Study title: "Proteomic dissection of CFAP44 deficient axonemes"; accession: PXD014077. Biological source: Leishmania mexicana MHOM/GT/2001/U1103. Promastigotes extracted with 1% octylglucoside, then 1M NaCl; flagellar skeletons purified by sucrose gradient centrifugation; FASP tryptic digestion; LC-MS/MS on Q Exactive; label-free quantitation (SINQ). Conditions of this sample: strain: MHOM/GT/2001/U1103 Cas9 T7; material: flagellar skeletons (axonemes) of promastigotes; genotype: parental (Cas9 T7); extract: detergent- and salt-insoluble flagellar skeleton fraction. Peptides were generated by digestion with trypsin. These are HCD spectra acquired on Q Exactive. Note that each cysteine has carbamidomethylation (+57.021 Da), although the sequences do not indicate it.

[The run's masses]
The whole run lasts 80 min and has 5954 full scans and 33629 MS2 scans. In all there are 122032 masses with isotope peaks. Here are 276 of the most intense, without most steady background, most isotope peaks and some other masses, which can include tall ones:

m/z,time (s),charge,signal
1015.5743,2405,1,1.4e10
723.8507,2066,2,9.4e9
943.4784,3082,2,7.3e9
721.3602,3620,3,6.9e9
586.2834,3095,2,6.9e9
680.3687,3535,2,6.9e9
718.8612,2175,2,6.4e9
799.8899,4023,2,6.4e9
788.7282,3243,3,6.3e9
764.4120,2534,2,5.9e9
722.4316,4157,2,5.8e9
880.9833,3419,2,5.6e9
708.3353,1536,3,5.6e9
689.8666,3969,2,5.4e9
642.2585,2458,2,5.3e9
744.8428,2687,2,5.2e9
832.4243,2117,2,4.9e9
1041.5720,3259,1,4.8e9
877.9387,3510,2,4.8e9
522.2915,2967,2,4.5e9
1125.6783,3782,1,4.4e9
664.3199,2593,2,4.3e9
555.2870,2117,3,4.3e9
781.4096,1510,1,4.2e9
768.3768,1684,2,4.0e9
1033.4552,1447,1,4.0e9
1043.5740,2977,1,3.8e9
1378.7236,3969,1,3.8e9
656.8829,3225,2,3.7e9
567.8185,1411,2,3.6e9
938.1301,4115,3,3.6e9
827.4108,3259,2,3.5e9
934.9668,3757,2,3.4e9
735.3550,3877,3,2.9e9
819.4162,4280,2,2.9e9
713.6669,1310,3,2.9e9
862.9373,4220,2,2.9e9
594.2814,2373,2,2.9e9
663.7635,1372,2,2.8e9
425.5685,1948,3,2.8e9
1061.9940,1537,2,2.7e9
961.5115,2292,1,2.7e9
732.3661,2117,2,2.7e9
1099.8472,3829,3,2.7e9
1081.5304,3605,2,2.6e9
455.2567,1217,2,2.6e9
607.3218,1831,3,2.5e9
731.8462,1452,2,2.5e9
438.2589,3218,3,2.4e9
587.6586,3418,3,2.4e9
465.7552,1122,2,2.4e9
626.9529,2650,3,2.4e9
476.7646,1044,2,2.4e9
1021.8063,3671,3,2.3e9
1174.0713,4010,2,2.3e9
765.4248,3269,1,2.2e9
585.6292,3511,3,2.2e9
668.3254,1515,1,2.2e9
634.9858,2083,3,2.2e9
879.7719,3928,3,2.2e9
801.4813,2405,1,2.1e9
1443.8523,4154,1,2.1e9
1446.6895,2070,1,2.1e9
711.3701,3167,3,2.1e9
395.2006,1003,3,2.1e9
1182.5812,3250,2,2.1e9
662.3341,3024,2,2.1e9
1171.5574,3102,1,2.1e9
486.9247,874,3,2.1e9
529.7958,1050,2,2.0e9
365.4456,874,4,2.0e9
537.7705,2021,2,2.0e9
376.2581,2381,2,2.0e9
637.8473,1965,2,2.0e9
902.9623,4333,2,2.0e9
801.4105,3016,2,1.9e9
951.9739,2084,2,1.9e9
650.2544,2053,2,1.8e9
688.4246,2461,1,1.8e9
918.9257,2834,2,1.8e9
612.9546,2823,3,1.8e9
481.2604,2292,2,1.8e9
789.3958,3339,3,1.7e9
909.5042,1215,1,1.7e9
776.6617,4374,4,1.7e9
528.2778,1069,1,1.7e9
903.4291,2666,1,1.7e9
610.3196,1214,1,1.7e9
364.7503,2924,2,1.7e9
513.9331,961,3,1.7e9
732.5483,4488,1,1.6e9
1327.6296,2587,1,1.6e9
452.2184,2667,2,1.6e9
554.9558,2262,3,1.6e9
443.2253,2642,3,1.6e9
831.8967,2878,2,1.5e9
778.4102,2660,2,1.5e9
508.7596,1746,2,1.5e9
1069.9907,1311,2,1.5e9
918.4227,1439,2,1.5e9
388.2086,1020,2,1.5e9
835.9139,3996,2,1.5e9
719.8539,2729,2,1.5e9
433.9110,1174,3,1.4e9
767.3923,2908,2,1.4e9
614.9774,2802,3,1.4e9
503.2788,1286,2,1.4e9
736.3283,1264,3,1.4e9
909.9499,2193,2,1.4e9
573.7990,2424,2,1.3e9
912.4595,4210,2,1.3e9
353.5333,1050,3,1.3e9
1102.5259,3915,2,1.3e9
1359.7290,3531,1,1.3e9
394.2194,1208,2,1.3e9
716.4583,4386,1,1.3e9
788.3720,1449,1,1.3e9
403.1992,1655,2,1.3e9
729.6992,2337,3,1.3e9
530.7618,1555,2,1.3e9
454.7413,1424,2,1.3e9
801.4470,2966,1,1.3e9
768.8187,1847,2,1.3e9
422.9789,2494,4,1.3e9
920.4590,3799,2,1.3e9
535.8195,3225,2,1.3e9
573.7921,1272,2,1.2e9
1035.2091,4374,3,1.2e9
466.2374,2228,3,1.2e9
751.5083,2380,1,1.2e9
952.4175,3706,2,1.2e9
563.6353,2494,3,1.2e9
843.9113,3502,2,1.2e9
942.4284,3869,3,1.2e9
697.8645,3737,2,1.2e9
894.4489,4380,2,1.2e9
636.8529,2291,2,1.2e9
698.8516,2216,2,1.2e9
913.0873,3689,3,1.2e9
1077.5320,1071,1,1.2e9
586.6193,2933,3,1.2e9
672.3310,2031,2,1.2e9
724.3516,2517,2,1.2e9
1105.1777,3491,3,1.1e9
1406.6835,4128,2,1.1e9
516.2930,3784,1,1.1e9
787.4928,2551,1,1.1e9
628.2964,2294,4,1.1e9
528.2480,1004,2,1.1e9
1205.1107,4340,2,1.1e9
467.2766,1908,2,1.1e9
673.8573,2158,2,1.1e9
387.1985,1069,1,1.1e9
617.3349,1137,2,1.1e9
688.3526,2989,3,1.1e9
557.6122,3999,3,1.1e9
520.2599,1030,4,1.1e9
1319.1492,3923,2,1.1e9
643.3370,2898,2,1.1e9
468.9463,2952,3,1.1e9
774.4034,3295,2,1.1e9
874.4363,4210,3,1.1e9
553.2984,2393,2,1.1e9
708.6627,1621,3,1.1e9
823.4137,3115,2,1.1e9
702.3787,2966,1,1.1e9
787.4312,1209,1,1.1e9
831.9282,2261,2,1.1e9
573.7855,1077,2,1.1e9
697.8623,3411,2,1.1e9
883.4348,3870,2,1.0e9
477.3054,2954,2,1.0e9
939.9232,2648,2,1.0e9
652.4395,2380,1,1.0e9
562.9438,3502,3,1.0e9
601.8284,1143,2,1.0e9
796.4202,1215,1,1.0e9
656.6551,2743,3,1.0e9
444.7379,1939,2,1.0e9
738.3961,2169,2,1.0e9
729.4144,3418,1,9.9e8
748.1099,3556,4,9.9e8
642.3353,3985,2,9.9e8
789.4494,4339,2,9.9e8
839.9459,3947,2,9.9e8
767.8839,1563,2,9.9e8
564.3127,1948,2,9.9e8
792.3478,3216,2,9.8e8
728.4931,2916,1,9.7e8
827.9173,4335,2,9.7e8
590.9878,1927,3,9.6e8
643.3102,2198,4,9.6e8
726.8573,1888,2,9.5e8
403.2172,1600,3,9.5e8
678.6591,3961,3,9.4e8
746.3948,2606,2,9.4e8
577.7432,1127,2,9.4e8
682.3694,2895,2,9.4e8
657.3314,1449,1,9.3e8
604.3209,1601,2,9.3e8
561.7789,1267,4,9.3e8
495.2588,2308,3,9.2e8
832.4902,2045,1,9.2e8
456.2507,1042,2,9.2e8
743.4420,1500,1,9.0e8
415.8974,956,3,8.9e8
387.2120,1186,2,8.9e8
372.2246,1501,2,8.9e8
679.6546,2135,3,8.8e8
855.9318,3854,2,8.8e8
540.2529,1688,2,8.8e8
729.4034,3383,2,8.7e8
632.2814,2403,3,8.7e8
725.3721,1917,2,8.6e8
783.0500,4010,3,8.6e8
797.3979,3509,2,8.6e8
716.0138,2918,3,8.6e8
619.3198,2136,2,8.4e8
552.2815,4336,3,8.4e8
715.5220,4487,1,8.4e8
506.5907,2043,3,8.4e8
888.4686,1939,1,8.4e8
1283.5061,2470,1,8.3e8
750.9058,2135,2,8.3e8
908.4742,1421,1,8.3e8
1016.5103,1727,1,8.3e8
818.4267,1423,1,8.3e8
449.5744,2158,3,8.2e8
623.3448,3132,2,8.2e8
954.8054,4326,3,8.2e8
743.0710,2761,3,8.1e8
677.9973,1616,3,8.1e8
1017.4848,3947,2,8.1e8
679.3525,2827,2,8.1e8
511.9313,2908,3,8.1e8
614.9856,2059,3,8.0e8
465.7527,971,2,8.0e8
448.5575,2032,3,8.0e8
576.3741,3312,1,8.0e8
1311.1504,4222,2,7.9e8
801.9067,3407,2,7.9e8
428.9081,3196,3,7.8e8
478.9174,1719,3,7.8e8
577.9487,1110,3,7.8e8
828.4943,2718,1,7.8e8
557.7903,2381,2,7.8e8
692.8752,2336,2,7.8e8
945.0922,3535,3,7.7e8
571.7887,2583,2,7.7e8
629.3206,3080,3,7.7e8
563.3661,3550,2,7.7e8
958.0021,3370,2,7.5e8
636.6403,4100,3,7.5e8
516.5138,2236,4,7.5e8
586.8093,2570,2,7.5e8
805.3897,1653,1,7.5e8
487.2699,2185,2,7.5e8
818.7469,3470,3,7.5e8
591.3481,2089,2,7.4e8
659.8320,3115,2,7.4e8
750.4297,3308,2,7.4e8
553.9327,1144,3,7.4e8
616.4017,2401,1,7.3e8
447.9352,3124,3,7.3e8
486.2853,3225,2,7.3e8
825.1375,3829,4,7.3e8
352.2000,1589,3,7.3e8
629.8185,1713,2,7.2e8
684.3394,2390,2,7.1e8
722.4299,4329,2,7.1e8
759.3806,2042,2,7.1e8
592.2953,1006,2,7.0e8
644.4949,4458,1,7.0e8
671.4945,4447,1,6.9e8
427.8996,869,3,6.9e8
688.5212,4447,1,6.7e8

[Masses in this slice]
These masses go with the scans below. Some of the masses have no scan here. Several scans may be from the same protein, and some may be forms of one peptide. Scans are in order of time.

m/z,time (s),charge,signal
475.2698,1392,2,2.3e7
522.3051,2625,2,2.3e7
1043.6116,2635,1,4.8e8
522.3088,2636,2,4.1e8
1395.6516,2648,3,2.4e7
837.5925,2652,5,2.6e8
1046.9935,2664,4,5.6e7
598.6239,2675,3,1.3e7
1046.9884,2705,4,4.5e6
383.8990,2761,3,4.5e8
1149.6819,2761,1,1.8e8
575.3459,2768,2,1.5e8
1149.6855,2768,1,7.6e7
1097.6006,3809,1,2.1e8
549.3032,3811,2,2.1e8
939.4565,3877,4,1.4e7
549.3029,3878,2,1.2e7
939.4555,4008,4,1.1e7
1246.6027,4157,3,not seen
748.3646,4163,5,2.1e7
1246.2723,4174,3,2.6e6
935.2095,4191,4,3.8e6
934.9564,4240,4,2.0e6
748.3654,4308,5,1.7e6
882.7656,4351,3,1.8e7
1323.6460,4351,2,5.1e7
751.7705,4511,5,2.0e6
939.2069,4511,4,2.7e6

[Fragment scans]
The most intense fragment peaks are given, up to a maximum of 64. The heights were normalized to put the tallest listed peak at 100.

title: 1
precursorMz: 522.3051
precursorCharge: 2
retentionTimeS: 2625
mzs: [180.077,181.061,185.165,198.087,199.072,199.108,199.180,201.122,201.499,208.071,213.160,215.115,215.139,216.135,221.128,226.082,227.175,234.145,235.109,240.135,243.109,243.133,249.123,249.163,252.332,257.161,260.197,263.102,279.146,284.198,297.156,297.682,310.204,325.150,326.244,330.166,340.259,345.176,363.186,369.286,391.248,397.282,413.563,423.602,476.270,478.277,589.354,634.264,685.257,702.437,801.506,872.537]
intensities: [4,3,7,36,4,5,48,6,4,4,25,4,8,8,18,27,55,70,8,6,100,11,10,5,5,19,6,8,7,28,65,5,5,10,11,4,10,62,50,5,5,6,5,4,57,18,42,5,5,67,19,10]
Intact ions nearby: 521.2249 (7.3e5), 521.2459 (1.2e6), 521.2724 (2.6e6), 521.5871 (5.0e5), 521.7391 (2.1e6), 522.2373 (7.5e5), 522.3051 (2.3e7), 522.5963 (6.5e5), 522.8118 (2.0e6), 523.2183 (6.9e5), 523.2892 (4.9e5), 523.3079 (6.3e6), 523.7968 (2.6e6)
Assignment: GNAVLLIESK
Probability: 0.90
Protein: C2 domain-containing protein (LMXM_14_1440, E9APZ2)
What each peak is: 185.165: int VL-CO, 199.180: int LL-CO, 213.160: int VL, 215.115: a3, 215.139: int IE-CO, 216.135: y2-H2O, 226.082: b3-NH3, 227.175: int LL, 234.145: y2, 243.109: b3, 243.133: int IE, 284.198: int AVL, 325.150: b4-NH3, 326.244: int VLL, 330.166: int IES, 340.259: int LLI, 345.176: y3-H2O, 363.186: y3, 397.282: int AVLL, 476.270: y4, 589.354: y5, 702.437: y6, 801.506: y7, 872.537: y8

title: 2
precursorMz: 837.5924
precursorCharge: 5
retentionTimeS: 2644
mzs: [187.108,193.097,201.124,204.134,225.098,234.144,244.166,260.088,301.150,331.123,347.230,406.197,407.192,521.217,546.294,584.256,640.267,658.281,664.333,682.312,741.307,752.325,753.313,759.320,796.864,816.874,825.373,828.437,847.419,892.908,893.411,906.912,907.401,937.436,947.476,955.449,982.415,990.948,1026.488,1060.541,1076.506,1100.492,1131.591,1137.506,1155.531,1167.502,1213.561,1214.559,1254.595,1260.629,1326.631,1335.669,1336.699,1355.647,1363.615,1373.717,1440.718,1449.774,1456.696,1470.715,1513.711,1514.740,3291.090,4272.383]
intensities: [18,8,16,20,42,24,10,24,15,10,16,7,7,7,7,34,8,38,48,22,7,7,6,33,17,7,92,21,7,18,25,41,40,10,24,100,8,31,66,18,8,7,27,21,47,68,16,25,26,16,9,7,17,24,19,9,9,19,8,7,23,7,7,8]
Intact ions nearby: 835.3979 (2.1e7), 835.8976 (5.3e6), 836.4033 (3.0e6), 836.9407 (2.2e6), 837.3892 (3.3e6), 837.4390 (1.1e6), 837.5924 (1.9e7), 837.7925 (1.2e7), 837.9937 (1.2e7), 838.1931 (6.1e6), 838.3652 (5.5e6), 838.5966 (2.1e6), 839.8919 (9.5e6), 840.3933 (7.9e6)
Assignment: GCNLEHRDGQPVTQGYVSVASGDLEGTTVEAPVTHDSDGK at M+1
Probability: 0.90
Protein: C2 domain-containing protein (LMXM_14_1440, E9APZ2)
What each peak is: 187.108: y2-NH3, 201.124: int VT, 204.134: y2, 260.088: int SGD, 301.150: y3-H2O, 331.123: int ASGD, 406.197: y4, 407.192: int GYVS, 521.217: y5, 584.256: b10++, 640.267: y6-H2O, 658.281: y6, 682.312: b12++, 741.307: y7-H2O, 759.320: y7, 796.864: b14++, 816.874: b15-NH3++, 825.373: b15++, 906.912: b16++, 937.436: y9-H2O, 955.449: y9, 982.415: b8, 990.948: b18-H2O++, 1026.488: y10, 1076.506: b20-NH3++, 1137.506: y11-H2O, 1155.531: y11, 1167.502: b10, 1214.559: b23++, 1254.595: y12, 1355.647: y13, 1363.615: b12, 1456.696: y14, 1513.711: y15

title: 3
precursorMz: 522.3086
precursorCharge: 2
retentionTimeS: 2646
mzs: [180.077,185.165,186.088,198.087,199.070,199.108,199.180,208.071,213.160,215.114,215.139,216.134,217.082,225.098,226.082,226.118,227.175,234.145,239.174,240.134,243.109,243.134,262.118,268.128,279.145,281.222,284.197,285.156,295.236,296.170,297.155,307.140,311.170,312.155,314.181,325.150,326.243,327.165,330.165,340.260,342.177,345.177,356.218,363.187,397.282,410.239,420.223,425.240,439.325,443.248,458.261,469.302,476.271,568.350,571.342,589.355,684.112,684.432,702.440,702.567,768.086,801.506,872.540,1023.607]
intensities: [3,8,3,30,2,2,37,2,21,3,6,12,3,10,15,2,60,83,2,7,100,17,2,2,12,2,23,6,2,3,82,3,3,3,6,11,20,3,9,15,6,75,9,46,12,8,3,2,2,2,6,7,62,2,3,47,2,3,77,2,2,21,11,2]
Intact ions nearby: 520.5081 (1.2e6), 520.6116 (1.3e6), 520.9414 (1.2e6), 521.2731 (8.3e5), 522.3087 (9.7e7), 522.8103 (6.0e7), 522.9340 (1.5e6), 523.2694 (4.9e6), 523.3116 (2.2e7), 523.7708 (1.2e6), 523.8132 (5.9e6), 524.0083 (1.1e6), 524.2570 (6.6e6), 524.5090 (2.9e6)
The same precursor as scan 1 and at about the same time. Shared peaks include that scan's b3, y2, y3, y4, y5, y6, y7 and y8.
Assignment: GNAVLLIESK
Probability: 0.99
Protein: C2 domain-containing protein (LMXM_14_1440, E9APZ2)
What each peak is: 185.165: int VL-CO, 186.088: int NA, 199.070: int ES-H2O, 199.180: int LL-CO, 213.160: int VL, 215.114: a3, 215.139: int IE-CO, 216.134: y2-H2O, 217.082: int ES, 225.098: b3-H2O, 226.082: b3-NH3, 227.175: int LL, 234.145: y2, 243.109: b3, 243.134: int IE, 284.197: int AVL, 285.156: int NAV, 312.155: int IES-H2O, 314.181: a4, 325.150: b4-NH3, 326.243: int VLL, 330.165: int IES, 340.260: int LLI, 342.177: b4, 345.177: y3-H2O, 356.218: int LIE, 363.187: y3, 397.282: int AVLL, 439.325: int VLLI, 443.248: int LIES, 458.261: y4-H2O, 469.302: int LLIE, 476.271: y4, 568.350: b6, 571.342: y5-H2O, 589.355: y5, 684.432: y6-H2O, 702.440: y6, 801.506: y7, 872.540: y8

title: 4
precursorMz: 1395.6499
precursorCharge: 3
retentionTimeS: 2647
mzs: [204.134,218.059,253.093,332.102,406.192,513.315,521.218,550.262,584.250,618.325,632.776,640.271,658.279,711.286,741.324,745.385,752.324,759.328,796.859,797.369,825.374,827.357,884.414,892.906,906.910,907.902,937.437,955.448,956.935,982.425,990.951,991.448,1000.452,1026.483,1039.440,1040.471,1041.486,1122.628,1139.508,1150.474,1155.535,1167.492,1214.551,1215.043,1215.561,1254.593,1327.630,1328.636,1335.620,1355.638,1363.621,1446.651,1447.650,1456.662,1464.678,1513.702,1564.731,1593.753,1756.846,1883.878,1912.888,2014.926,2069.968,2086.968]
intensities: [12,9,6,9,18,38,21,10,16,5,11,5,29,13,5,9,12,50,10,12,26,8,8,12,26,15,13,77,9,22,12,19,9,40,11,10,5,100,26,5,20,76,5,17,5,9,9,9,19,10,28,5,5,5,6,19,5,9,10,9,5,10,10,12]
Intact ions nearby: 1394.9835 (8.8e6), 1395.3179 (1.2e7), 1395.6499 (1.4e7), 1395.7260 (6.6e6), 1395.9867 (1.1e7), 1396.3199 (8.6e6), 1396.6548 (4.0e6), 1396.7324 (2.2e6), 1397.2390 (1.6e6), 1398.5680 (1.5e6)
Assignment: GCNLEHRDGQPVTQGYVSVASGDLEGTTVEAPVTHDSDGK at M+2
Probability: 0.99
Protein: C2 domain-containing protein (LMXM_14_1440, E9APZ2)
What each peak is: 204.134: y2, 218.059: b2, 253.093: int HD, 332.102: b3, 406.192: y4, 521.218: y5, 550.262: int PVTHD, 584.250: b10++, 632.776: b11++, 640.271: y6-H2O, 658.279: y6, 711.286: b6, 741.324: y7-H2O, 759.328: y7, 796.859: b14++, 825.374: b15++, 906.910: b16++, 937.437: y9-H2O, 955.448: y9, 982.425: b8, 990.951: b18-H2O++, 991.448: b18-NH3++, 1026.483: y10, 1039.440: b9, 1040.471: b19-H2O++, 1150.474: b10-NH3, 1155.535: y11, 1167.492: b10, 1214.551: b23++, 1215.043: b23++ isotope, 1254.593: y12, 1335.620: b25++, 1355.638: y13, 1363.621: b12, 1446.651: b13-H2O, 1447.650: b13-NH3, 1464.678: b13, 1513.702: y15, 2014.926: y20

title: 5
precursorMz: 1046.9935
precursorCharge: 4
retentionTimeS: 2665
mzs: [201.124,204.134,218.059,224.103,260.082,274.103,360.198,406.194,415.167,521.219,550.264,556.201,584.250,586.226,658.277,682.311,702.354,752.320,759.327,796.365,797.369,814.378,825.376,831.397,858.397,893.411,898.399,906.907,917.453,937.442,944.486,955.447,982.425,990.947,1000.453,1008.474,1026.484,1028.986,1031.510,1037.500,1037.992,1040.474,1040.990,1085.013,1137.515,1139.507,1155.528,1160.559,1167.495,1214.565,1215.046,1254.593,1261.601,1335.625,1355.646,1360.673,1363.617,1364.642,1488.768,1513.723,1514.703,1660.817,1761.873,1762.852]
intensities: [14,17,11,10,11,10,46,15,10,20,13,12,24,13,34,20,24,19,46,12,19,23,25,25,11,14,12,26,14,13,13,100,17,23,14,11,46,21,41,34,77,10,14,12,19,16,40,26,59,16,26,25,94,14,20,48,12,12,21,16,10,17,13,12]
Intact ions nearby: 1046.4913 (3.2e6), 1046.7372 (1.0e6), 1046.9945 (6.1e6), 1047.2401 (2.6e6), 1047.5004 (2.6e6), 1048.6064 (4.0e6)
Assignment: GCNLEHRDGQPVTQGYVSVASGDLEGTTVEAPVTHDSDGK at M+2
Probability: 0.99
Protein: C2 domain-containing protein (LMXM_14_1440, E9APZ2)
What each peak is: 201.124: int VT, 204.134: y2, 218.059: b2, 406.194: y4, 521.219: y5, 550.264: int PVTHD, 584.250: b10++, 658.277: y6, 682.311: b12++, 759.327: y7, 825.376: b15++, 858.397: y8, 898.399: b16-NH3++, 906.907: b16++, 937.442: y9-H2O, 955.447: y9, 982.425: b8, 990.947: b18-H2O++, 1008.474: y10-H2O, 1026.484: y10, 1040.474: b19-H2O++, 1040.990: b19-NH3++, 1085.013: b20++, 1137.515: y11-H2O, 1139.507: a10, 1155.528: y11, 1167.495: b10, 1214.565: b23++, 1254.593: y12, 1335.625: b25++, 1355.646: y13, 1363.617: b12, 1513.723: y15, 1514.703: b29++

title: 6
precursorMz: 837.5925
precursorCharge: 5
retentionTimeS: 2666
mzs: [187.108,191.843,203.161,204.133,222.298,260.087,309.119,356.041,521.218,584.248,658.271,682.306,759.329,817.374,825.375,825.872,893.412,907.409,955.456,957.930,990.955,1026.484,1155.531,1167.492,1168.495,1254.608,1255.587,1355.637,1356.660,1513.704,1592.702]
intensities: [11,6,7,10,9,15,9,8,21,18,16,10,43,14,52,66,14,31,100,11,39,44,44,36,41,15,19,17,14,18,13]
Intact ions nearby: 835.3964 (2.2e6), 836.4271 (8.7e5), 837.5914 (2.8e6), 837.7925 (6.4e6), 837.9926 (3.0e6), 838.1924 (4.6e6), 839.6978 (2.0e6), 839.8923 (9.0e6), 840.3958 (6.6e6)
Assignment: GCNLEHRDGQPVTQGYVSVASGDLEGTTVEAPVTHDSDGK at M+1
Probability: 0.90
Protein: C2 domain-containing protein (LMXM_14_1440, E9APZ2)
What each peak is: 187.108: y2-NH3, 204.133: y2, 260.087: int SGD, 521.218: y5, 584.248: b10++, 658.271: y6, 682.306: b12++, 759.329: y7, 825.375: b15++, 825.872: b15++ isotope, 955.456: y9, 990.955: b18-H2O++, 1026.484: y10, 1155.531: y11, 1167.492: b10, 1168.495: b10 isotope, 1254.608: y12, 1355.637: y13, 1513.704: y15, 1592.702: b14

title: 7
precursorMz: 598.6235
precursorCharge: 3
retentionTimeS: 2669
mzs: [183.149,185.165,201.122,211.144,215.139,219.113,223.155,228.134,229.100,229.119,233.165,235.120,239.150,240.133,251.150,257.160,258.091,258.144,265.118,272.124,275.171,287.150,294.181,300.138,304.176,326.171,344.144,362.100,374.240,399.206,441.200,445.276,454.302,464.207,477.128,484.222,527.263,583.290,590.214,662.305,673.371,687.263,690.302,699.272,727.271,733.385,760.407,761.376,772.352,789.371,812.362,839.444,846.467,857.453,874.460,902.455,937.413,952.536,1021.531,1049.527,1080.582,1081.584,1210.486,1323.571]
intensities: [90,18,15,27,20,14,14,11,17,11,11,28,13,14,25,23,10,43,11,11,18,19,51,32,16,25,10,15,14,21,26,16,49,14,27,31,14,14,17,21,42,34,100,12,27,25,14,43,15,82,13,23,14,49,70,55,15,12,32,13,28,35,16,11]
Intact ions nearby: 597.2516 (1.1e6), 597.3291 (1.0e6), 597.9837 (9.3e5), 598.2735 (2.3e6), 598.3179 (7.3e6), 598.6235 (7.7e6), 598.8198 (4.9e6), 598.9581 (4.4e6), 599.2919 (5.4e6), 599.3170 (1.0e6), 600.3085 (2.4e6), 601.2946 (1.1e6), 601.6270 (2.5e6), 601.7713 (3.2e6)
Assignment: PLDDMDLHPSPMAVQK
Probability: 0.99
Protein: C2 domain-containing protein (LMXM_14_1440, E9APZ2)
What each peak is: 183.149: a2, 211.144: b2, 257.160: y2-H2O, 258.144: y2-NH3, 275.171: y2, 300.138: int PMA, 326.171: b3, 344.144: int LDD, 362.100: int DDM, 374.240: y3, 399.206: int PMAV, 441.200: b4, 445.276: y4, 477.128: int DDMD, 484.222: int PSPMA, 527.263: int PMAVQ, 583.290: int PSPMAV, 673.371: y6, 687.263: b6, 760.407: y7, 839.444: y8-H2O, 857.453: y8, 937.413: b8

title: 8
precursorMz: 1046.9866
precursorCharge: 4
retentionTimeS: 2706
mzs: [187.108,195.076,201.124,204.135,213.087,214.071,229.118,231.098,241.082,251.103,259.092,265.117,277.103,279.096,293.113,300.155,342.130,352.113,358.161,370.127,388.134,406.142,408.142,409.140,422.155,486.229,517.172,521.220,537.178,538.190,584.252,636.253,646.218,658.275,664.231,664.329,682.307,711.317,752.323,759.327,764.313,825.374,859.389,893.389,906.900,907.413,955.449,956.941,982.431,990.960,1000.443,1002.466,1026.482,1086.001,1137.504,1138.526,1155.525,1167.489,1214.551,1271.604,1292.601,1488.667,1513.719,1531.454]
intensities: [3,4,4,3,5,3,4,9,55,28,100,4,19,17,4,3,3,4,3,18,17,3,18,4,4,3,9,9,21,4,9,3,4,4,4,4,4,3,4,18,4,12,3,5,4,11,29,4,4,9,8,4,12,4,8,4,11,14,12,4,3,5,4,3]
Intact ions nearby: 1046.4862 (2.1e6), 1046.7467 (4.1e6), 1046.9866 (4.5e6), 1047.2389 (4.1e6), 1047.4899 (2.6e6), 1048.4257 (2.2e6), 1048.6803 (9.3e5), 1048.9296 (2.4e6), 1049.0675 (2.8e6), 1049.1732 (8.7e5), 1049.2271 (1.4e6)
Assignment: GCNLEHRDGQPVTQGYVSVASGDLEGTTVEAPVTHDSDGK at M+2
Probability: 0.85
Protein: C2 domain-containing protein (LMXM_14_1440, E9APZ2)
What each peak is: 187.108: y2-NH3, 204.135: y2, 300.155: int LEG, 358.161: int DLE, 486.229: y14+++, 521.220: y5, 584.252: b10++, 658.275: y6, 682.307: b12++, 759.327: y7, 825.374: b15++, 906.900: b16++, 955.449: y9, 982.431: b8, 990.960: b18-H2O++, 1026.482: y10, 1137.504: y11-H2O, 1155.525: y11, 1167.489: b10, 1214.551: b23++, 1513.719: y15

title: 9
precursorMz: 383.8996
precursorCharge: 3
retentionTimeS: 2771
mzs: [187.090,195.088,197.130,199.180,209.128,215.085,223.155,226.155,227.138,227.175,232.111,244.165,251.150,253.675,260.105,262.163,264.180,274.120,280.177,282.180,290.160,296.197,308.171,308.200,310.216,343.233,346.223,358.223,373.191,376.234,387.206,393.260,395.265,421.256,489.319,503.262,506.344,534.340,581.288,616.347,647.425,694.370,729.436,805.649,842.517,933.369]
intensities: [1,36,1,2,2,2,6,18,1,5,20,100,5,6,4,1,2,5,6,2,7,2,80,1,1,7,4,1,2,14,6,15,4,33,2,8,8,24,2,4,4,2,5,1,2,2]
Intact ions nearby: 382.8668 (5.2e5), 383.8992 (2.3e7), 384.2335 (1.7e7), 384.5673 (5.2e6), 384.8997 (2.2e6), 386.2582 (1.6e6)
Assignment: LGHILICVPK
Probability: 0.99
Protein: C2 domain-containing protein (LMXM_14_1440, E9APZ2)
What each peak is: 195.088: int GH, 197.130: int VP, 199.180: int IL-CO, 223.155: int HI-CO, 226.155: y2-H2O, 227.138: y2-NH3, 227.175: int IL, 232.111: int CV-CO, 244.165: y2, 251.150: int HI, 260.105: int CV, 274.120: int IC, 280.177: a3, 290.160: b3-H2O, 308.171: b3, 343.233: y3, 373.191: int ICV, 387.206: int LIC, 393.260: a4, 421.256: b4, 503.262: y4, 506.344: a5, 534.340: b5, 616.347: y5, 647.425: b6, 729.436: y6, 842.517: y7

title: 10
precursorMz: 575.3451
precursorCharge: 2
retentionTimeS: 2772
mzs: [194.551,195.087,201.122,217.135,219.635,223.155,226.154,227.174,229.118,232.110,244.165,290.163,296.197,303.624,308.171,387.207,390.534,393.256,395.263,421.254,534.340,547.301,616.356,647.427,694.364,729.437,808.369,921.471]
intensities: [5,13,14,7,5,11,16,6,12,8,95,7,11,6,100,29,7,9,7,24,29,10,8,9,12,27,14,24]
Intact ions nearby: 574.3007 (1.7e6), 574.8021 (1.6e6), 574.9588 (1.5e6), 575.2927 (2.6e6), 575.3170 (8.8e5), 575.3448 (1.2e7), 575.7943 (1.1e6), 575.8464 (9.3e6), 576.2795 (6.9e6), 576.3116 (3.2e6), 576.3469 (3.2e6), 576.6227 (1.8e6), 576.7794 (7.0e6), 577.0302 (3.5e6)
The same neutral mass as scan 9, at another charge and at about the same time. Shared peaks include that scan's b3, b4, b5, b6, y2, y5 and y6.
Assignment: LGHILICVPK
Probability: 0.99
Protein: C2 domain-containing protein (LMXM_14_1440, E9APZ2)
What each peak is: 195.087: int GH, 226.154: y2-H2O, 227.174: int IL, 244.165: y2, 290.163: b3-H2O, 308.171: b3, 387.207: int LIC, 421.254: b4, 534.340: b5, 616.356: y5, 647.427: b6, 729.437: y6

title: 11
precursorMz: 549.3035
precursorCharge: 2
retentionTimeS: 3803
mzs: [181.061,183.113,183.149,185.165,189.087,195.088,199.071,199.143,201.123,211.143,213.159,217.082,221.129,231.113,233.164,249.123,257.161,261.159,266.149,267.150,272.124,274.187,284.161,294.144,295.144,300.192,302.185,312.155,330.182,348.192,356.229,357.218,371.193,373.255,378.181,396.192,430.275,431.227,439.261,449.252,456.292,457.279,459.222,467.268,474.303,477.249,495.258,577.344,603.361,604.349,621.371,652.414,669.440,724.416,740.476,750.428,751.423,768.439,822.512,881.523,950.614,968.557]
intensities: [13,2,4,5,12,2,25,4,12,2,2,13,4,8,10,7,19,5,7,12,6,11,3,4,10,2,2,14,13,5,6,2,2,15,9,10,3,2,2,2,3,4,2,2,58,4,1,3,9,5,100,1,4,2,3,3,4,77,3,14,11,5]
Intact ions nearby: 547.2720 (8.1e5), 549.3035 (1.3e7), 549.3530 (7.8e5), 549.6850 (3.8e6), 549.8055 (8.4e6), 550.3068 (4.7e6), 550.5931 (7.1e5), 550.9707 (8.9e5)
Assignment: ESLFFTVVR
Probability: 0.99
Protein: C2 domain-containing protein (LMXM_14_1440, E9APZ2)
What each peak is: 183.113: int SL-H2O, 189.087: a2, 199.071: b2-H2O, 199.143: int VV, 201.123: int SL, 217.082: b2, 221.129: int FT-CO, 231.113: int FT-H2O, 233.164: int LF-CO, 249.123: int FT, 257.161: y2-NH3, 261.159: int LF, 267.150: int FF-CO, 274.187: y2, 295.144: int FF, 300.192: int TVV, 302.185: y5-H2O++, 312.155: b3-H2O, 330.182: int SLF-H2O, 348.192: int SLF, 356.229: y3-NH3, 373.255: y3, 378.181: int FFT-H2O, 396.192: int FFT, 456.292: y4-H2O, 457.279: y4-NH3, 459.222: b4-H2O, 474.303: y4, 495.258: int SLFF, 603.361: y5-H2O, 604.349: y5-NH3, 621.371: y5, 750.428: y6-H2O, 768.439: y6, 881.523: y7, 968.557: y8

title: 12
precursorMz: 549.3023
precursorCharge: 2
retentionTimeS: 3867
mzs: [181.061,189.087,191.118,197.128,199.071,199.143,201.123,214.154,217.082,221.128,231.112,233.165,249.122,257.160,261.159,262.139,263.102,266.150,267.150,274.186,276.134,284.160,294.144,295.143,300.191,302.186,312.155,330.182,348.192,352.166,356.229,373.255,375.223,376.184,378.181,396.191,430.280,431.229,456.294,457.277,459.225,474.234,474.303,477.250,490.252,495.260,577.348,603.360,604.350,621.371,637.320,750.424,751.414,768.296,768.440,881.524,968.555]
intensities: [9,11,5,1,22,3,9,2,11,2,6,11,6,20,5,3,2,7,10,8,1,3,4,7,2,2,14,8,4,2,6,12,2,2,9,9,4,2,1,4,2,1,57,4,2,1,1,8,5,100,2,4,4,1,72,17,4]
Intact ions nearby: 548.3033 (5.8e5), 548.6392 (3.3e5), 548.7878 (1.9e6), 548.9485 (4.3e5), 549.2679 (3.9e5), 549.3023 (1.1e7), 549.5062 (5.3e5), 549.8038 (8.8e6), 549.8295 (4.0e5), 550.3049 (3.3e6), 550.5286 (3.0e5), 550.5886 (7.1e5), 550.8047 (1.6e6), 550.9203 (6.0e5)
The same precursor as scan 11. The peaks in common include that scan's b2, y2, y3, y4, y5, y6, y7 and y8.
Assignment: ESLFFTVVR
Probability: 0.99
Protein: C2 domain-containing protein (LMXM_14_1440, E9APZ2)
What each peak is: 189.087: a2, 199.071: b2-H2O, 199.143: int VV, 201.123: int SL, 217.082: b2, 221.128: int FT-CO, 231.112: int FT-H2O, 233.165: int LF-CO, 249.122: int FT, 257.160: y2-NH3, 261.159: int LF, 267.150: int FF-CO, 274.186: y2, 295.143: int FF, 300.191: int TVV, 302.186: y5-H2O++, 312.155: b3-H2O, 330.182: int SLF-H2O, 348.192: int SLF, 356.229: y3-NH3, 373.255: y3, 378.181: int FFT-H2O, 396.191: int FFT, 456.294: y4-H2O, 457.277: y4-NH3, 459.225: b4-H2O, 474.303: y4, 495.260: int SLFF, 603.360: y5-H2O, 604.350: y5-NH3, 621.371: y5, 750.424: y6-H2O, 751.414: y6-NH3, 768.440: y6, 881.524: y7, 968.555: y8

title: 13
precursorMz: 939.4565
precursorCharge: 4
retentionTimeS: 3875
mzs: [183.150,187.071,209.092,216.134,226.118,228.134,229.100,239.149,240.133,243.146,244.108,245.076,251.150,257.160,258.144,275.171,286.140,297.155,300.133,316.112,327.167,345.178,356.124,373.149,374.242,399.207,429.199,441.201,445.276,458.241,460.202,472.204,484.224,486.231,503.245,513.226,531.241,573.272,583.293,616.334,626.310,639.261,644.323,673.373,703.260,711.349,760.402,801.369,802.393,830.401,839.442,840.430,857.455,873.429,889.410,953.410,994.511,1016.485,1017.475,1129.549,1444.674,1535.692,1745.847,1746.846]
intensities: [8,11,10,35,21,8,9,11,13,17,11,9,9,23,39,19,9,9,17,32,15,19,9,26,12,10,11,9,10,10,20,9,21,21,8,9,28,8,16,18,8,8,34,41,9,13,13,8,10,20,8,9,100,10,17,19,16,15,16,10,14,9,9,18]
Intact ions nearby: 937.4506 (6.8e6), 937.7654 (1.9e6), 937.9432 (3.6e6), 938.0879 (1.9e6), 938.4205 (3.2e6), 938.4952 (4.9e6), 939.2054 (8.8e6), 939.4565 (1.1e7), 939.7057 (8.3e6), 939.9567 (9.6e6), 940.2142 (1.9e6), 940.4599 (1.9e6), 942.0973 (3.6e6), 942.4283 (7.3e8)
Assignment: SKEDAIWGEISVEWANKPLDDM(ox)DLHPSPMAVQK at M+2
Probability: 0.90
Other contenders: SKEDAIWGEISVEWAN(deam)KPLDDM(ox)DLHPSPMAVQK at M+1 (0.05); SKEDAIWGEISVEW(ox)ANKPLDDMDLHPSPMAVQK at M+2 (0.05)
Protein: C2 domain-containing protein (LMXM_14_1440, E9APZ2)
What each peak is for the first candidate: 187.071: int DA, 216.134: b2, 228.134: int VQ, 229.100: int PM, 243.146: int NK, 244.108: int WG, 245.076: int ED, 251.150: int LH, 257.160: y2-H2O, 258.144: y2-NH3, 275.171: y2, 316.112: int EDA, 327.167: b3-H2O, 345.178: b3, 373.149: int WGE, 374.242: y3, 399.207: int PMAV, 429.199: int EDAI, 445.276: y4, 460.202: b4, 484.224: int PSPMA, 486.231: int DAIW, 503.245: a5, 513.226: b5-H2O, 531.241: b5, 583.293: int PSPMAV, 616.334: a6, 626.310: b6-H2O, 644.323: b6, 673.373: y6, 703.260: int PLDDM(ox)D, 760.402: y7, 830.401: b7, 839.442: y8-H2O, 840.430: y8-NH3, 857.455: y8, 994.511: y9, 1129.549: b10, 1745.847: y16-CH4SO, 1746.846: y16-CH4SO isotope

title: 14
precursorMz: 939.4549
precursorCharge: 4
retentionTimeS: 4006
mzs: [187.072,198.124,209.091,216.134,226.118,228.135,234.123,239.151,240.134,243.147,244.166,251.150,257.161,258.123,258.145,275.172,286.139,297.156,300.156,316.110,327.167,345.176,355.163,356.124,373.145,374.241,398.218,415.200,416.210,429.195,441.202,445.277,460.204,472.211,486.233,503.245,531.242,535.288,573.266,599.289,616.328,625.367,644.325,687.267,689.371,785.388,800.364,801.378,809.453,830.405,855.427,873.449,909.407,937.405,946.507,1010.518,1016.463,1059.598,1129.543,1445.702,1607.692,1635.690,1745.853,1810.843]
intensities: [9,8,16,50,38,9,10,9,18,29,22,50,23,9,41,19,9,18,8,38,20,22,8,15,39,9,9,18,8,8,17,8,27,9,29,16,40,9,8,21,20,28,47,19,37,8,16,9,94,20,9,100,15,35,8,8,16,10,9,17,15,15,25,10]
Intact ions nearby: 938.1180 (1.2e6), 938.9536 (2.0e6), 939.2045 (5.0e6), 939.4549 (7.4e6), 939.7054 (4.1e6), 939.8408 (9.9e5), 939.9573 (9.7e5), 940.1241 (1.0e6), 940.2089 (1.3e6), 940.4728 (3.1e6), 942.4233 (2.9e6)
Assignment: SKEDAIWGEISVEWANKPLDDMDLHPSPM(ox)AVQK at M+2
Probability: 0.75
Other contenders: SKEDAIWGEISVEWAN(deam)KPLDDMDLHPSPM(ox)AVQK at M+1 (0.10)
Deamidation and a 13C precursor both add about 1 Da.
Protein: C2 domain-containing protein (LMXM_14_1440, E9APZ2)
What each peak is for the first candidate: 198.124: b2-H2O, 216.134: b2, 257.161: y2-H2O, 258.145: y2-NH3, 275.172: y2, 300.156: int DAI, 327.167: b3-H2O, 345.176: b3, 374.241: y3, 415.200: int VEW, 429.195: int EDAI, 445.277: y4, 460.204: b4, 486.233: int DAIW, 503.245: a5, 531.242: b5, 599.289: int PSPM(ox)AV, 616.328: a6, 625.367: y6-CH4SO, 644.325: b6, 687.267: int PLDDMD, 689.371: y6, 800.364: y14++, 809.453: y8-CH4SO, 830.405: b7, 873.449: y8, 946.507: y9-CH4SO, 1010.518: y9, 1016.463: b9, 1059.598: y10-CH4SO, 1129.543: b10, 1745.853: y16-CH4SO

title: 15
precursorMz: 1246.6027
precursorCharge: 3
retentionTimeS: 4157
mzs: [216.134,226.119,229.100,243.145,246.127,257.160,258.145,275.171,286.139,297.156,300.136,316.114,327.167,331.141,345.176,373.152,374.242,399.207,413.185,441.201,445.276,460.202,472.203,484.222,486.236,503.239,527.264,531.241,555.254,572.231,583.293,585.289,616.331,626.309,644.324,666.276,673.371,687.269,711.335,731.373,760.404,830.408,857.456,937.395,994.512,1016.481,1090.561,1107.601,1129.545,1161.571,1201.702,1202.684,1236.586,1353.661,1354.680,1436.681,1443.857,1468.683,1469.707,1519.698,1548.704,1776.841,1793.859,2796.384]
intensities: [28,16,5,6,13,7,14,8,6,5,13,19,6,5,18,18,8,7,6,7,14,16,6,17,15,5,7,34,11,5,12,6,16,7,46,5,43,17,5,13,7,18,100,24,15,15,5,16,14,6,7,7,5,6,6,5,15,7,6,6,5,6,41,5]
Assignment: SKEDAIWGEISVEWANKPLDDMDLHPSPMAVQK at M+1
Probability: 0.65
Other contenders: SKEDAIWGEISVEWAN(deam)KPLDDMDLHPSPMAVQK (0.35)
Deamidation and a 13C precursor both add about 1 Da.
Protein: C2 domain-containing protein (LMXM_14_1440, E9APZ2)
What each peak is for the first candidate: 216.134: b2, 229.100: int PM, 243.145: int NK, 257.160: y2-H2O, 258.145: y2-NH3, 275.171: y2, 300.136: int PMA, 316.114: int EDA, 327.167: b3-H2O, 345.176: b3, 373.152: int WGE, 374.242: y3, 399.207: int PMAV, 413.185: int PSPM, 441.201: int PLDD, 445.276: y4, 460.202: b4, 484.222: int PSPMA, 486.236: int DAIW, 527.264: int PMAVQ, 531.241: b5, 583.293: int PSPMAV, 616.331: a6, 626.309: b6-H2O, 644.324: b6, 673.371: y6, 687.269: int PLDDMD, 760.404: y7, 830.408: b7, 857.456: y8, 994.512: y9, 1016.481: b9, 1090.561: y10-NH3, 1107.601: y10, 1129.545: b10, 1353.661: y12, 1468.683: y13, 1776.841: y16-NH3, 1793.859: y16

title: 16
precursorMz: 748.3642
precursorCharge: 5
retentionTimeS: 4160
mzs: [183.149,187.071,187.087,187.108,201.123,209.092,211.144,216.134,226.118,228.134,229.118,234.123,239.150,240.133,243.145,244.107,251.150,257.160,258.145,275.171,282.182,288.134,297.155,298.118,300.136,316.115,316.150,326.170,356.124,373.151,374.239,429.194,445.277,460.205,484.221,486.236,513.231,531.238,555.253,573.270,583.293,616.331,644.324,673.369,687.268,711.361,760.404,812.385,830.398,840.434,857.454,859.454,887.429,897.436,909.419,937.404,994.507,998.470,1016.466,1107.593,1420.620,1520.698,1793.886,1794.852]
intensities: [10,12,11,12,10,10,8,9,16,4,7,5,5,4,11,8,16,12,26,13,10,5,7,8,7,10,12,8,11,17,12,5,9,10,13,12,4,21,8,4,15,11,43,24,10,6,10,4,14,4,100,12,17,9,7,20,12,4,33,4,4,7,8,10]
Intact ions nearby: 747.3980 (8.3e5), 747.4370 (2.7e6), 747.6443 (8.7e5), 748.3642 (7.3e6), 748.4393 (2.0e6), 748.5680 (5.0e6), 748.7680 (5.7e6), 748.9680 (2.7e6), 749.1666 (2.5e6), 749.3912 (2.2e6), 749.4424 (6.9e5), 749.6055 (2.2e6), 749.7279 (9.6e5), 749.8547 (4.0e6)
Assignment: SKEDAIWGEISVEWAN(deam)KPLDDMDLHPSPMAVQK
Probability: 0.45
Other contenders: SKEDAIWGEISVEWANKPLDDMDLHPSPMAVQK at M+1 (0.45)
Deamidation and a 13C precursor both add about 1 Da.
Protein: C2 domain-containing protein (LMXM_14_1440, E9APZ2)
What each peak is for the first candidate: 183.149: int PL-CO, 187.071: int DA, 187.108: int SV, 201.123: int IS, 211.144: int PL, 216.134: b2, 228.134: int VQ, 229.118: int VE, 244.107: int WG, 251.150: int LH, 257.160: y2-H2O, 258.145: y2-NH3, 275.171: y2, 300.136: int PMA, 316.115: int EDA, 316.150: int SVE, 326.170: int PLD, 373.151: int WGE, 374.239: y3, 429.194: int EDAI, 445.277: y4, 460.205: b4, 484.221: int PSPMA, 486.236: int DAIW, 513.231: b5-H2O, 531.238: b5, 583.293: int PSPMAV, 616.331: a6, 644.324: b6, 673.369: y6, 687.268: int PLDDMD, 760.404: y7, 812.385: b7-H2O, 830.398: b7, 840.434: y8-NH3, 857.454: y8, 887.429: b8, 897.436: y16++, 994.507: y9, 998.470: b9-H2O, 1016.466: b9, 1107.593: y10, 1793.886: y16

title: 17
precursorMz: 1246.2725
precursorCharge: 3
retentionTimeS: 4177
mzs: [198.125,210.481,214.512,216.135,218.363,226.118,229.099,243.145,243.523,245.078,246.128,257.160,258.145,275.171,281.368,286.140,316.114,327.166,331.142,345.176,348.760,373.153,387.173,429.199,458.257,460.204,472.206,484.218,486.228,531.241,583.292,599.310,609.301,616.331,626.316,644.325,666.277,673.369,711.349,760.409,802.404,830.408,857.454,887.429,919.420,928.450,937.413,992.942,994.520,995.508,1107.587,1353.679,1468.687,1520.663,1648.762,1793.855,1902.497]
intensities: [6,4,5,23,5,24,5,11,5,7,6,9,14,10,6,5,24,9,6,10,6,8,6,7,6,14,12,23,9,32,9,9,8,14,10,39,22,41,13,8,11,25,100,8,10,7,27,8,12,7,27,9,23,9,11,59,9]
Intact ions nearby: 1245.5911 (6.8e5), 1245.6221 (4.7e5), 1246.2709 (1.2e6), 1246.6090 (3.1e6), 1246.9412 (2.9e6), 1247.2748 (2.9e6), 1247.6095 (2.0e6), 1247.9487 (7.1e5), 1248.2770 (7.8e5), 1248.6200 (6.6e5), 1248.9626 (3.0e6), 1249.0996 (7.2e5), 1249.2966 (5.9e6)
Relative to scan 7, the neutral mass is about 1942.95 Da heavier. Shared peaks include that scan's y2, y6, y7 and y8.
Assignment: SKEDAIWGEISVEWANKPLDDMDLHPSPMAVQK
Probability: 0.99
Protein: C2 domain-containing protein (LMXM_14_1440, E9APZ2)
What each peak is: 198.125: b2-H2O, 216.135: b2, 229.099: int PM, 243.145: int NK, 245.078: int ED, 257.160: y2-H2O, 258.145: y2-NH3, 275.171: y2, 316.114: int EDA, 327.166: b3-H2O, 345.176: b3, 373.153: int WGE, 387.173: int SPMA, 429.199: int EDAI, 460.204: b4, 531.241: b5, 583.292: int PSPMAV, 616.331: a6, 626.316: b6-H2O, 644.325: b6, 673.369: y6, 760.409: y7, 802.404: a7, 830.408: b7, 857.454: y8, 887.429: b8, 994.520: y9, 1107.587: y10, 1353.679: y12, 1468.687: y13, 1793.855: y16

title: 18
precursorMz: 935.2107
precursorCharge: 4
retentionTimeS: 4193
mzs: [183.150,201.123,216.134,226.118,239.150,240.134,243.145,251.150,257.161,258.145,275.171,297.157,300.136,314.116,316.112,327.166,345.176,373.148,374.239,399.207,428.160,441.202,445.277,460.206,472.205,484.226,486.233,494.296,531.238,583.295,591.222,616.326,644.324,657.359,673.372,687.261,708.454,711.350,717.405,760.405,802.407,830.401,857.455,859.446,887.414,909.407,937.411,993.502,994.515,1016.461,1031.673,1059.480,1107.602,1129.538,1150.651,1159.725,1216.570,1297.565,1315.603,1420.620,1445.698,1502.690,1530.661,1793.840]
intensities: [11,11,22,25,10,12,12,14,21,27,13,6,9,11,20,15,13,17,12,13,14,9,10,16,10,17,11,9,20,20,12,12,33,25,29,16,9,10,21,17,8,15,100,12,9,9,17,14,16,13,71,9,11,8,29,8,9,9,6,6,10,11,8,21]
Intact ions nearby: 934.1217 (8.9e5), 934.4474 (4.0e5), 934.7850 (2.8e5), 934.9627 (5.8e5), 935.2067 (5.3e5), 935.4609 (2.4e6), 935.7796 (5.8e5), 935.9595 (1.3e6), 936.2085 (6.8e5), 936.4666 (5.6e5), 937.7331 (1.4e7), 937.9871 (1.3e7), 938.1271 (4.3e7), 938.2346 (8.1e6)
Assignment: SKEDAIWGEISVEWANKPLDDMDLHPSPMAVQK at M+1
Probability: 0.98
Protein: C2 domain-containing protein (LMXM_14_1440, E9APZ2)
What each peak is: 201.123: int IS, 216.134: b2, 243.145: int NK, 251.150: int LH, 257.161: y2-H2O, 258.145: y2-NH3, 275.171: y2, 300.136: int PMA, 316.112: int EDA, 327.166: b3-H2O, 345.176: b3, 373.148: int WGE, 374.239: y3, 399.207: int PMAV, 445.277: y4, 460.206: b4, 486.233: int DAIW, 531.238: b5, 616.326: a6, 644.324: b6, 673.372: y6, 687.261: int PLDDMD, 760.405: y7, 802.407: a7, 830.401: b7, 857.455: y8, 887.414: b8, 994.515: y9, 1016.461: b9, 1107.602: y10, 1129.538: b10, 1216.570: b11, 1315.603: b23++, 1445.698: y26-NH3++, 1793.840: y16

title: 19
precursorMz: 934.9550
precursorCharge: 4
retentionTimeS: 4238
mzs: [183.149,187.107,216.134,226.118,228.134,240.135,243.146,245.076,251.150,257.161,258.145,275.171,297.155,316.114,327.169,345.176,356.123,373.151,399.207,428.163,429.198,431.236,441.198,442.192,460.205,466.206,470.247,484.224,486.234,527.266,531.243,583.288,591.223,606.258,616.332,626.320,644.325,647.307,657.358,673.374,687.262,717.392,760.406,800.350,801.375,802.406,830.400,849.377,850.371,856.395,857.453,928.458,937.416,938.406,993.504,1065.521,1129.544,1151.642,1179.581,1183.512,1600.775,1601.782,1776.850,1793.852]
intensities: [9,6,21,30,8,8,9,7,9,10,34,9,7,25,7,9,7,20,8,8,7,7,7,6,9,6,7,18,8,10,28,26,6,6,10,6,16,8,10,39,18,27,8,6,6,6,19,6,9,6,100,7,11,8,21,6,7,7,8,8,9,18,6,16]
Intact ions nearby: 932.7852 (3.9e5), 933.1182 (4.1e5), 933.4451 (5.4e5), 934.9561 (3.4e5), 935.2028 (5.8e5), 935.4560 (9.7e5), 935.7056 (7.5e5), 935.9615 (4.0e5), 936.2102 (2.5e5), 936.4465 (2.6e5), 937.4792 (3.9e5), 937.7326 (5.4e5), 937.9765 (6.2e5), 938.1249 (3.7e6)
The same neutral mass as scan 17, at another charge. The peaks in common include that scan's b5, b6, b7, y2, y6, y7, y8 and y16.
Assignment: SKEDAIWGEISVEWANKPLDDMDLHPSPMAVQK
Probability: 0.90
Protein: C2 domain-containing protein (LMXM_14_1440, E9APZ2)
What each peak is: 187.107: int SV, 216.134: b2, 228.134: int VQ, 243.146: int NK, 245.076: int ED, 251.150: int LH, 257.161: y2-H2O, 258.145: y2-NH3, 275.171: y2, 316.114: int EDA, 327.169: b3-H2O, 345.176: b3, 373.151: int WGE, 399.207: int PMAV, 429.198: int EDAI, 441.198: int PLDD, 442.192: b4-H2O, 460.205: b4, 484.224: int PSPMA, 486.234: int DAIW, 527.266: int PMAVQ, 531.243: b5, 583.288: int PSPMAV, 616.332: a6, 626.320: b6-H2O, 644.325: b6, 673.374: y6, 687.262: int PLDDMD, 760.406: y7, 802.406: a7, 830.400: b7, 857.453: y8, 1129.544: b10, 1776.850: y16-NH3, 1793.852: y16

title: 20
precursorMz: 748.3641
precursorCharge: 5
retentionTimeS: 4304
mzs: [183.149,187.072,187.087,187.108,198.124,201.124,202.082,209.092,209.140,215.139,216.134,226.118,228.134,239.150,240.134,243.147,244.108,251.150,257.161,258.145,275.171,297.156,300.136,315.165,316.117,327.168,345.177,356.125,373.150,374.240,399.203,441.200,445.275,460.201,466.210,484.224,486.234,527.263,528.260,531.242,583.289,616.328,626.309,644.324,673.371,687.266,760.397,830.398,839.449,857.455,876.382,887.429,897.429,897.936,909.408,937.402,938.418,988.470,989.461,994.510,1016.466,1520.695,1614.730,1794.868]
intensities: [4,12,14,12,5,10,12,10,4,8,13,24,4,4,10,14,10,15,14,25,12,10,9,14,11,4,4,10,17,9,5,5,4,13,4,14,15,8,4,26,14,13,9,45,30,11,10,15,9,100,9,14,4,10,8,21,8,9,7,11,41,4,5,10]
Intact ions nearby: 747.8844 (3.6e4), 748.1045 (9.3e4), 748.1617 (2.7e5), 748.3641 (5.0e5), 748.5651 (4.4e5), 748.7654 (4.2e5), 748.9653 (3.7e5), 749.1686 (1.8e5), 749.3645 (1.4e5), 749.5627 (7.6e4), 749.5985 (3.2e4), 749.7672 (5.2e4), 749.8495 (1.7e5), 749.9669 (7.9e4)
Assignment: SKEDAIWGEISVEWAN(deam)KPLDDMDLHPSPMAVQK
Probability: 0.50
Other contenders: SKEDAIWGEISVEWANKPLDDMDLHPSPMAVQK at M+1 (0.40)
Deamidation and a 13C precursor both add about 1 Da.
Protein: C2 domain-containing protein (LMXM_14_1440, E9APZ2)
What each peak is for the first candidate: 187.072: int DA, 187.108: int SV, 198.124: b2-H2O, 201.124: int IS, 216.134: b2, 228.134: int VQ, 244.108: int WG, 251.150: int LH, 257.161: y2-H2O, 258.145: y2-NH3, 275.171: y2, 300.136: int PMA, 315.165: int AN(deam)K, 327.168: b3-H2O, 345.177: b3, 373.150: int WGE, 374.240: y3, 399.203: int PMAV, 441.200: int PLDD, 445.275: y4, 460.201: b4, 484.224: int PSPMA, 486.234: int DAIW, 527.263: int PMAVQ, 531.242: b5, 583.289: int PSPMAV, 616.328: a6, 626.309: b6-H2O, 644.324: b6, 673.371: y6, 687.266: int PLDDMD, 760.397: y7, 830.398: b7, 839.449: y8-H2O, 857.455: y8, 887.429: b8, 897.429: y16++, 988.470: a9, 994.510: y9, 1016.466: b9

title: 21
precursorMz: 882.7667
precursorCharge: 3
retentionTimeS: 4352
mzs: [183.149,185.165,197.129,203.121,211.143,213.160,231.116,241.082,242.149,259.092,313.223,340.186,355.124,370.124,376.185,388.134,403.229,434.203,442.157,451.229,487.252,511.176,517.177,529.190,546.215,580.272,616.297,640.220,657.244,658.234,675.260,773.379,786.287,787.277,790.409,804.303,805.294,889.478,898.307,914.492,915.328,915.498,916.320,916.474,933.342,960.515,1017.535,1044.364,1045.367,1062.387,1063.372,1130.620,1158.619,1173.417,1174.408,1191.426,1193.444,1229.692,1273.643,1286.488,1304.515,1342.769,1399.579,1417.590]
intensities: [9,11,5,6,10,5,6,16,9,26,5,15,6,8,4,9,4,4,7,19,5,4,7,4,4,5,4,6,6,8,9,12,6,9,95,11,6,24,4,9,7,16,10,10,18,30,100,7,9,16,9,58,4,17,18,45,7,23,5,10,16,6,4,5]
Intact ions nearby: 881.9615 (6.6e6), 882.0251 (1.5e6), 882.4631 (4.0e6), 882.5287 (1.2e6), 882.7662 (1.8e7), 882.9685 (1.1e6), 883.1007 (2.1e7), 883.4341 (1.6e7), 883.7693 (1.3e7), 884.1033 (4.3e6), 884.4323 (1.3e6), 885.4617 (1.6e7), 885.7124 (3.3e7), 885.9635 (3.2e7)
Assignment: QENSSEEEEELLVIGAVPLEFER
Probability: 0.99
Protein: C2 domain-containing protein (LMXM_14_1440, E9APZ2)
What each peak is: 183.149: int PL-CO, 185.165: int LV-CO, 197.129: int VP, 211.143: int PL, 213.160: int LV, 241.082: b2-NH3, 242.149: int IGA, 259.092: int EE, 340.186: int PLE, 355.124: b3-NH3, 370.124: int EEE-H2O, 388.134: int EEE, 434.203: y3-NH3, 442.157: b4-NH3, 451.229: y3, 487.252: int PLEF, 517.177: int EEEE, 529.190: b5-NH3, 546.215: b5, 580.272: y4, 616.297: int PLEFE, 657.244: b6-H2O, 658.234: b6-NH3, 675.260: b6, 773.379: y6-NH3, 786.287: b7-H2O, 787.277: b7-NH3, 790.409: y6, 804.303: b7, 889.478: y7, 915.328: b8-H2O, 916.320: b8-NH3, 933.342: b8, 960.515: y8, 1017.535: y9, 1044.364: b9-H2O, 1045.367: b9-NH3, 1062.387: b9, 1130.620: y10, 1173.417: b10-H2O, 1174.408: b10-NH3, 1191.426: b10, 1229.692: y11, 1304.515: b11, 1342.769: y12, 1399.579: b12-H2O, 1417.590: b12

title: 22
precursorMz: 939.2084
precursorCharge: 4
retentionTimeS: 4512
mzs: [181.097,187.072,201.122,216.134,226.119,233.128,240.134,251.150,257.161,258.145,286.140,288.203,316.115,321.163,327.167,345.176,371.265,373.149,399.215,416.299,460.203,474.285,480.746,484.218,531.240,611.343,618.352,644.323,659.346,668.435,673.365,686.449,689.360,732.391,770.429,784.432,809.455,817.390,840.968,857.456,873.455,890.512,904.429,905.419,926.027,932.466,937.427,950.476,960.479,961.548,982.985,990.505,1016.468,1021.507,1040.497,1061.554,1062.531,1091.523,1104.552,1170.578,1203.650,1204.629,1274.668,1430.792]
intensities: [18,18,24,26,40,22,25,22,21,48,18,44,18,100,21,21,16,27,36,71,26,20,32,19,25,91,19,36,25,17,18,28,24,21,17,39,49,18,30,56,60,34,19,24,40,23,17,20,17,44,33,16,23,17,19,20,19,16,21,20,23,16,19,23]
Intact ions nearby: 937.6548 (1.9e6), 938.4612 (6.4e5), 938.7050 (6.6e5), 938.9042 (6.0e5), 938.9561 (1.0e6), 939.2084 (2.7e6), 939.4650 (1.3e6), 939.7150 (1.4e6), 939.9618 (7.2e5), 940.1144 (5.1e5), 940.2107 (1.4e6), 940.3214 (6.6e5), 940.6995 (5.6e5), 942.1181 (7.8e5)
Assignment: SKEDAIWGEISVEWANKPLDDM(ox)DLHPSPMAVQK at M+1
Probability: 0.55
Other contenders: SKEDAIWGEISVEWANKPLDDMDLHPSPM(ox)AVQK at M+1 (0.30)
These differ only in where the modification sits.
Protein: C2 domain-containing protein (LMXM_14_1440, E9APZ2)
What each peak is for the first candidate: 216.134: b2, 257.161: y2-H2O, 258.145: y2-NH3, 327.167: b3-H2O, 345.176: b3, 460.203: b4, 531.240: b5, 644.323: b6, 673.365: y6, 857.456: y8, 905.419: y16++, 1016.468: b9

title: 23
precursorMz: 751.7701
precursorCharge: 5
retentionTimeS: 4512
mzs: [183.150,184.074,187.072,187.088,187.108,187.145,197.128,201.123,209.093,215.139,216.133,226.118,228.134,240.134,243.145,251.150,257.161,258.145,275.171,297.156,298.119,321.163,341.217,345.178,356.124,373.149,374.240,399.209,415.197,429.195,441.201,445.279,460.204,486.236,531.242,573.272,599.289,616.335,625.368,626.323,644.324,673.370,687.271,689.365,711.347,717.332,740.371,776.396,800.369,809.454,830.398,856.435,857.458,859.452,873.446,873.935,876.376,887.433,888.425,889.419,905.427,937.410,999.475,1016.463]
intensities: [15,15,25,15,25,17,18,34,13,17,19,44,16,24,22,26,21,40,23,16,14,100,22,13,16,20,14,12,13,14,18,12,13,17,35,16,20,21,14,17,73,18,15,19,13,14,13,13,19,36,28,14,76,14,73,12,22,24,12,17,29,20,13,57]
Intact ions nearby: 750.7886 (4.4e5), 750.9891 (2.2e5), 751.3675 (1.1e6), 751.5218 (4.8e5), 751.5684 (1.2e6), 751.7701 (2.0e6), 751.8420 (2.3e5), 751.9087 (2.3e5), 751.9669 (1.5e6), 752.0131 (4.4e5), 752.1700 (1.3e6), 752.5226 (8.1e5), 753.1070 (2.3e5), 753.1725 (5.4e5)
Assignment: SKEDAIWGEISVEWANKPLDDMDLHPSPM(ox)AVQK at M+2
Probability: 0.65
Other contenders: SKEDAIWGEISVEWANKPLDDM(ox)DLHPSPMAVQK at M+2 (0.30)
These differ only in where the modification sits.
Protein: C2 domain-containing protein (LMXM_14_1440, E9APZ2)
What each peak is for the first candidate: 216.133: b2, 257.161: y2-H2O, 258.145: y2-NH3, 275.171: y2, 345.178: b3, 373.149: int WGE, 374.240: y3, 415.197: int VEW, 429.195: int EDAI, 441.201: int PLDD, 445.279: y4, 460.204: b4, 486.236: int DAIW, 531.242: b5, 599.289: int PSPM(ox)AV, 625.368: y6-CH4SO, 626.323: b6-H2O, 644.324: b6, 689.365: y6, 776.396: y7, 800.369: y14++, 809.454: y8-CH4SO, 830.398: b7, 856.435: y8-NH3, 873.446: y8, 887.433: b8, 905.427: y16++, 1016.463: b9

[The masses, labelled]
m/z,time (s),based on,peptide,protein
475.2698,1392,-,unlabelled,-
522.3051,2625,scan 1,GNAVLLIESK,C2 domain-containing protein (E9APZ2)
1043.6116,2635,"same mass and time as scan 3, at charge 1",GNAVLLIESK,C2 domain-containing protein (E9APZ2)
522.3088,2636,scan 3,GNAVLLIESK,C2 domain-containing protein (E9APZ2)
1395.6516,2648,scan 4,GCNLEHRDGQPVTQGYVSVASGDLEGTTVEAPVTHDSDGK at M+2,C2 domain-containing protein (E9APZ2)
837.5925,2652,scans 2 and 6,GCNLEHRDGQPVTQGYVSVASGDLEGTTVEAPVTHDSDGK at M+1,C2 domain-containing protein (E9APZ2)
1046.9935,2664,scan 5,GCNLEHRDGQPVTQGYVSVASGDLEGTTVEAPVTHDSDGK at M+2,C2 domain-containing protein (E9APZ2)
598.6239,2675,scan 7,PLDDMDLHPSPMAVQK,C2 domain-containing protein (E9APZ2)
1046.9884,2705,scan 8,GCNLEHRDGQPVTQGYVSVASGDLEGTTVEAPVTHDSDGK at M+2,C2 domain-containing protein (E9APZ2)
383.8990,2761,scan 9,LGHILICVPK,C2 domain-containing protein (E9APZ2)
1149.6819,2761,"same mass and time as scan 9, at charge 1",LGHILICVPK,C2 domain-containing protein (E9APZ2)
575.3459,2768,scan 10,LGHILICVPK,C2 domain-containing protein (E9APZ2)
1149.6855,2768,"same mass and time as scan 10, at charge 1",LGHILICVPK,C2 domain-containing protein (E9APZ2)
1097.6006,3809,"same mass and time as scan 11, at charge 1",ESLFFTVVR,C2 domain-containing protein (E9APZ2)
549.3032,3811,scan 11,ESLFFTVVR,C2 domain-containing protein (E9APZ2)
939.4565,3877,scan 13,SKEDAIWGEISVEWANKPLDDM(ox)DLHPSPMAVQK at M+2 (modification uncertain),C2 domain-containing protein (E9APZ2)
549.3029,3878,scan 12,ESLFFTVVR,C2 domain-containing protein (E9APZ2)
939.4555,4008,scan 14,SKEDAIWGEISVEWANKPLDDMDLHPSPM(ox)AVQK at M+2 (uncertain),C2 domain-containing protein (E9APZ2)
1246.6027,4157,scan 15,SKEDAIWGEISVEWANKPLDDMDLHPSPMAVQK at M+1 (uncertain),C2 domain-containing protein (E9APZ2)
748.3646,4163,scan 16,SKEDAIWGEISVEWAN(deam)KPLDDMDLHPSPMAVQK (uncertain),C2 domain-containing protein (E9APZ2)
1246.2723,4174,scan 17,SKEDAIWGEISVEWANKPLDDMDLHPSPMAVQK,C2 domain-containing protein (E9APZ2)
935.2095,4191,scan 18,SKEDAIWGEISVEWANKPLDDMDLHPSPMAVQK at M+1,C2 domain-containing protein (E9APZ2)
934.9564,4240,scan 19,SKEDAIWGEISVEWANKPLDDMDLHPSPMAVQK,C2 domain-containing protein (E9APZ2)
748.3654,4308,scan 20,SKEDAIWGEISVEWAN(deam)KPLDDMDLHPSPMAVQK (uncertain),C2 domain-containing protein (E9APZ2)
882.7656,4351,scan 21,QENSSEEEEELLVIGAVPLEFER,C2 domain-containing protein (E9APZ2)
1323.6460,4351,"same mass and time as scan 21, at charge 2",QENSSEEEEELLVIGAVPLEFER,C2 domain-containing protein (E9APZ2)
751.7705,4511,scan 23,SKEDAIWGEISVEWANKPLDDMDLHPSPM(ox)AVQK at M+2 (site uncertain),C2 domain-containing protein (E9APZ2)
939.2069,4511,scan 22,SKEDAIWGEISVEWANKPLDDM(ox)DLHPSPMAVQK at M+1 (site uncertain),C2 domain-containing protein (E9APZ2)

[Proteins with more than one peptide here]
- Scans 1, 2, 3, 4, 5, 6, 7, 8, 9, 10, 11, 12, 13, 14, 15, 16, 17, 18, 19, 20, 21, 22 and 23: 7 peptides of C2 domain-containing protein (LMXM_14_1440, E9APZ2). These scans cover residues 328-360 and 365-456 of its 966 residues.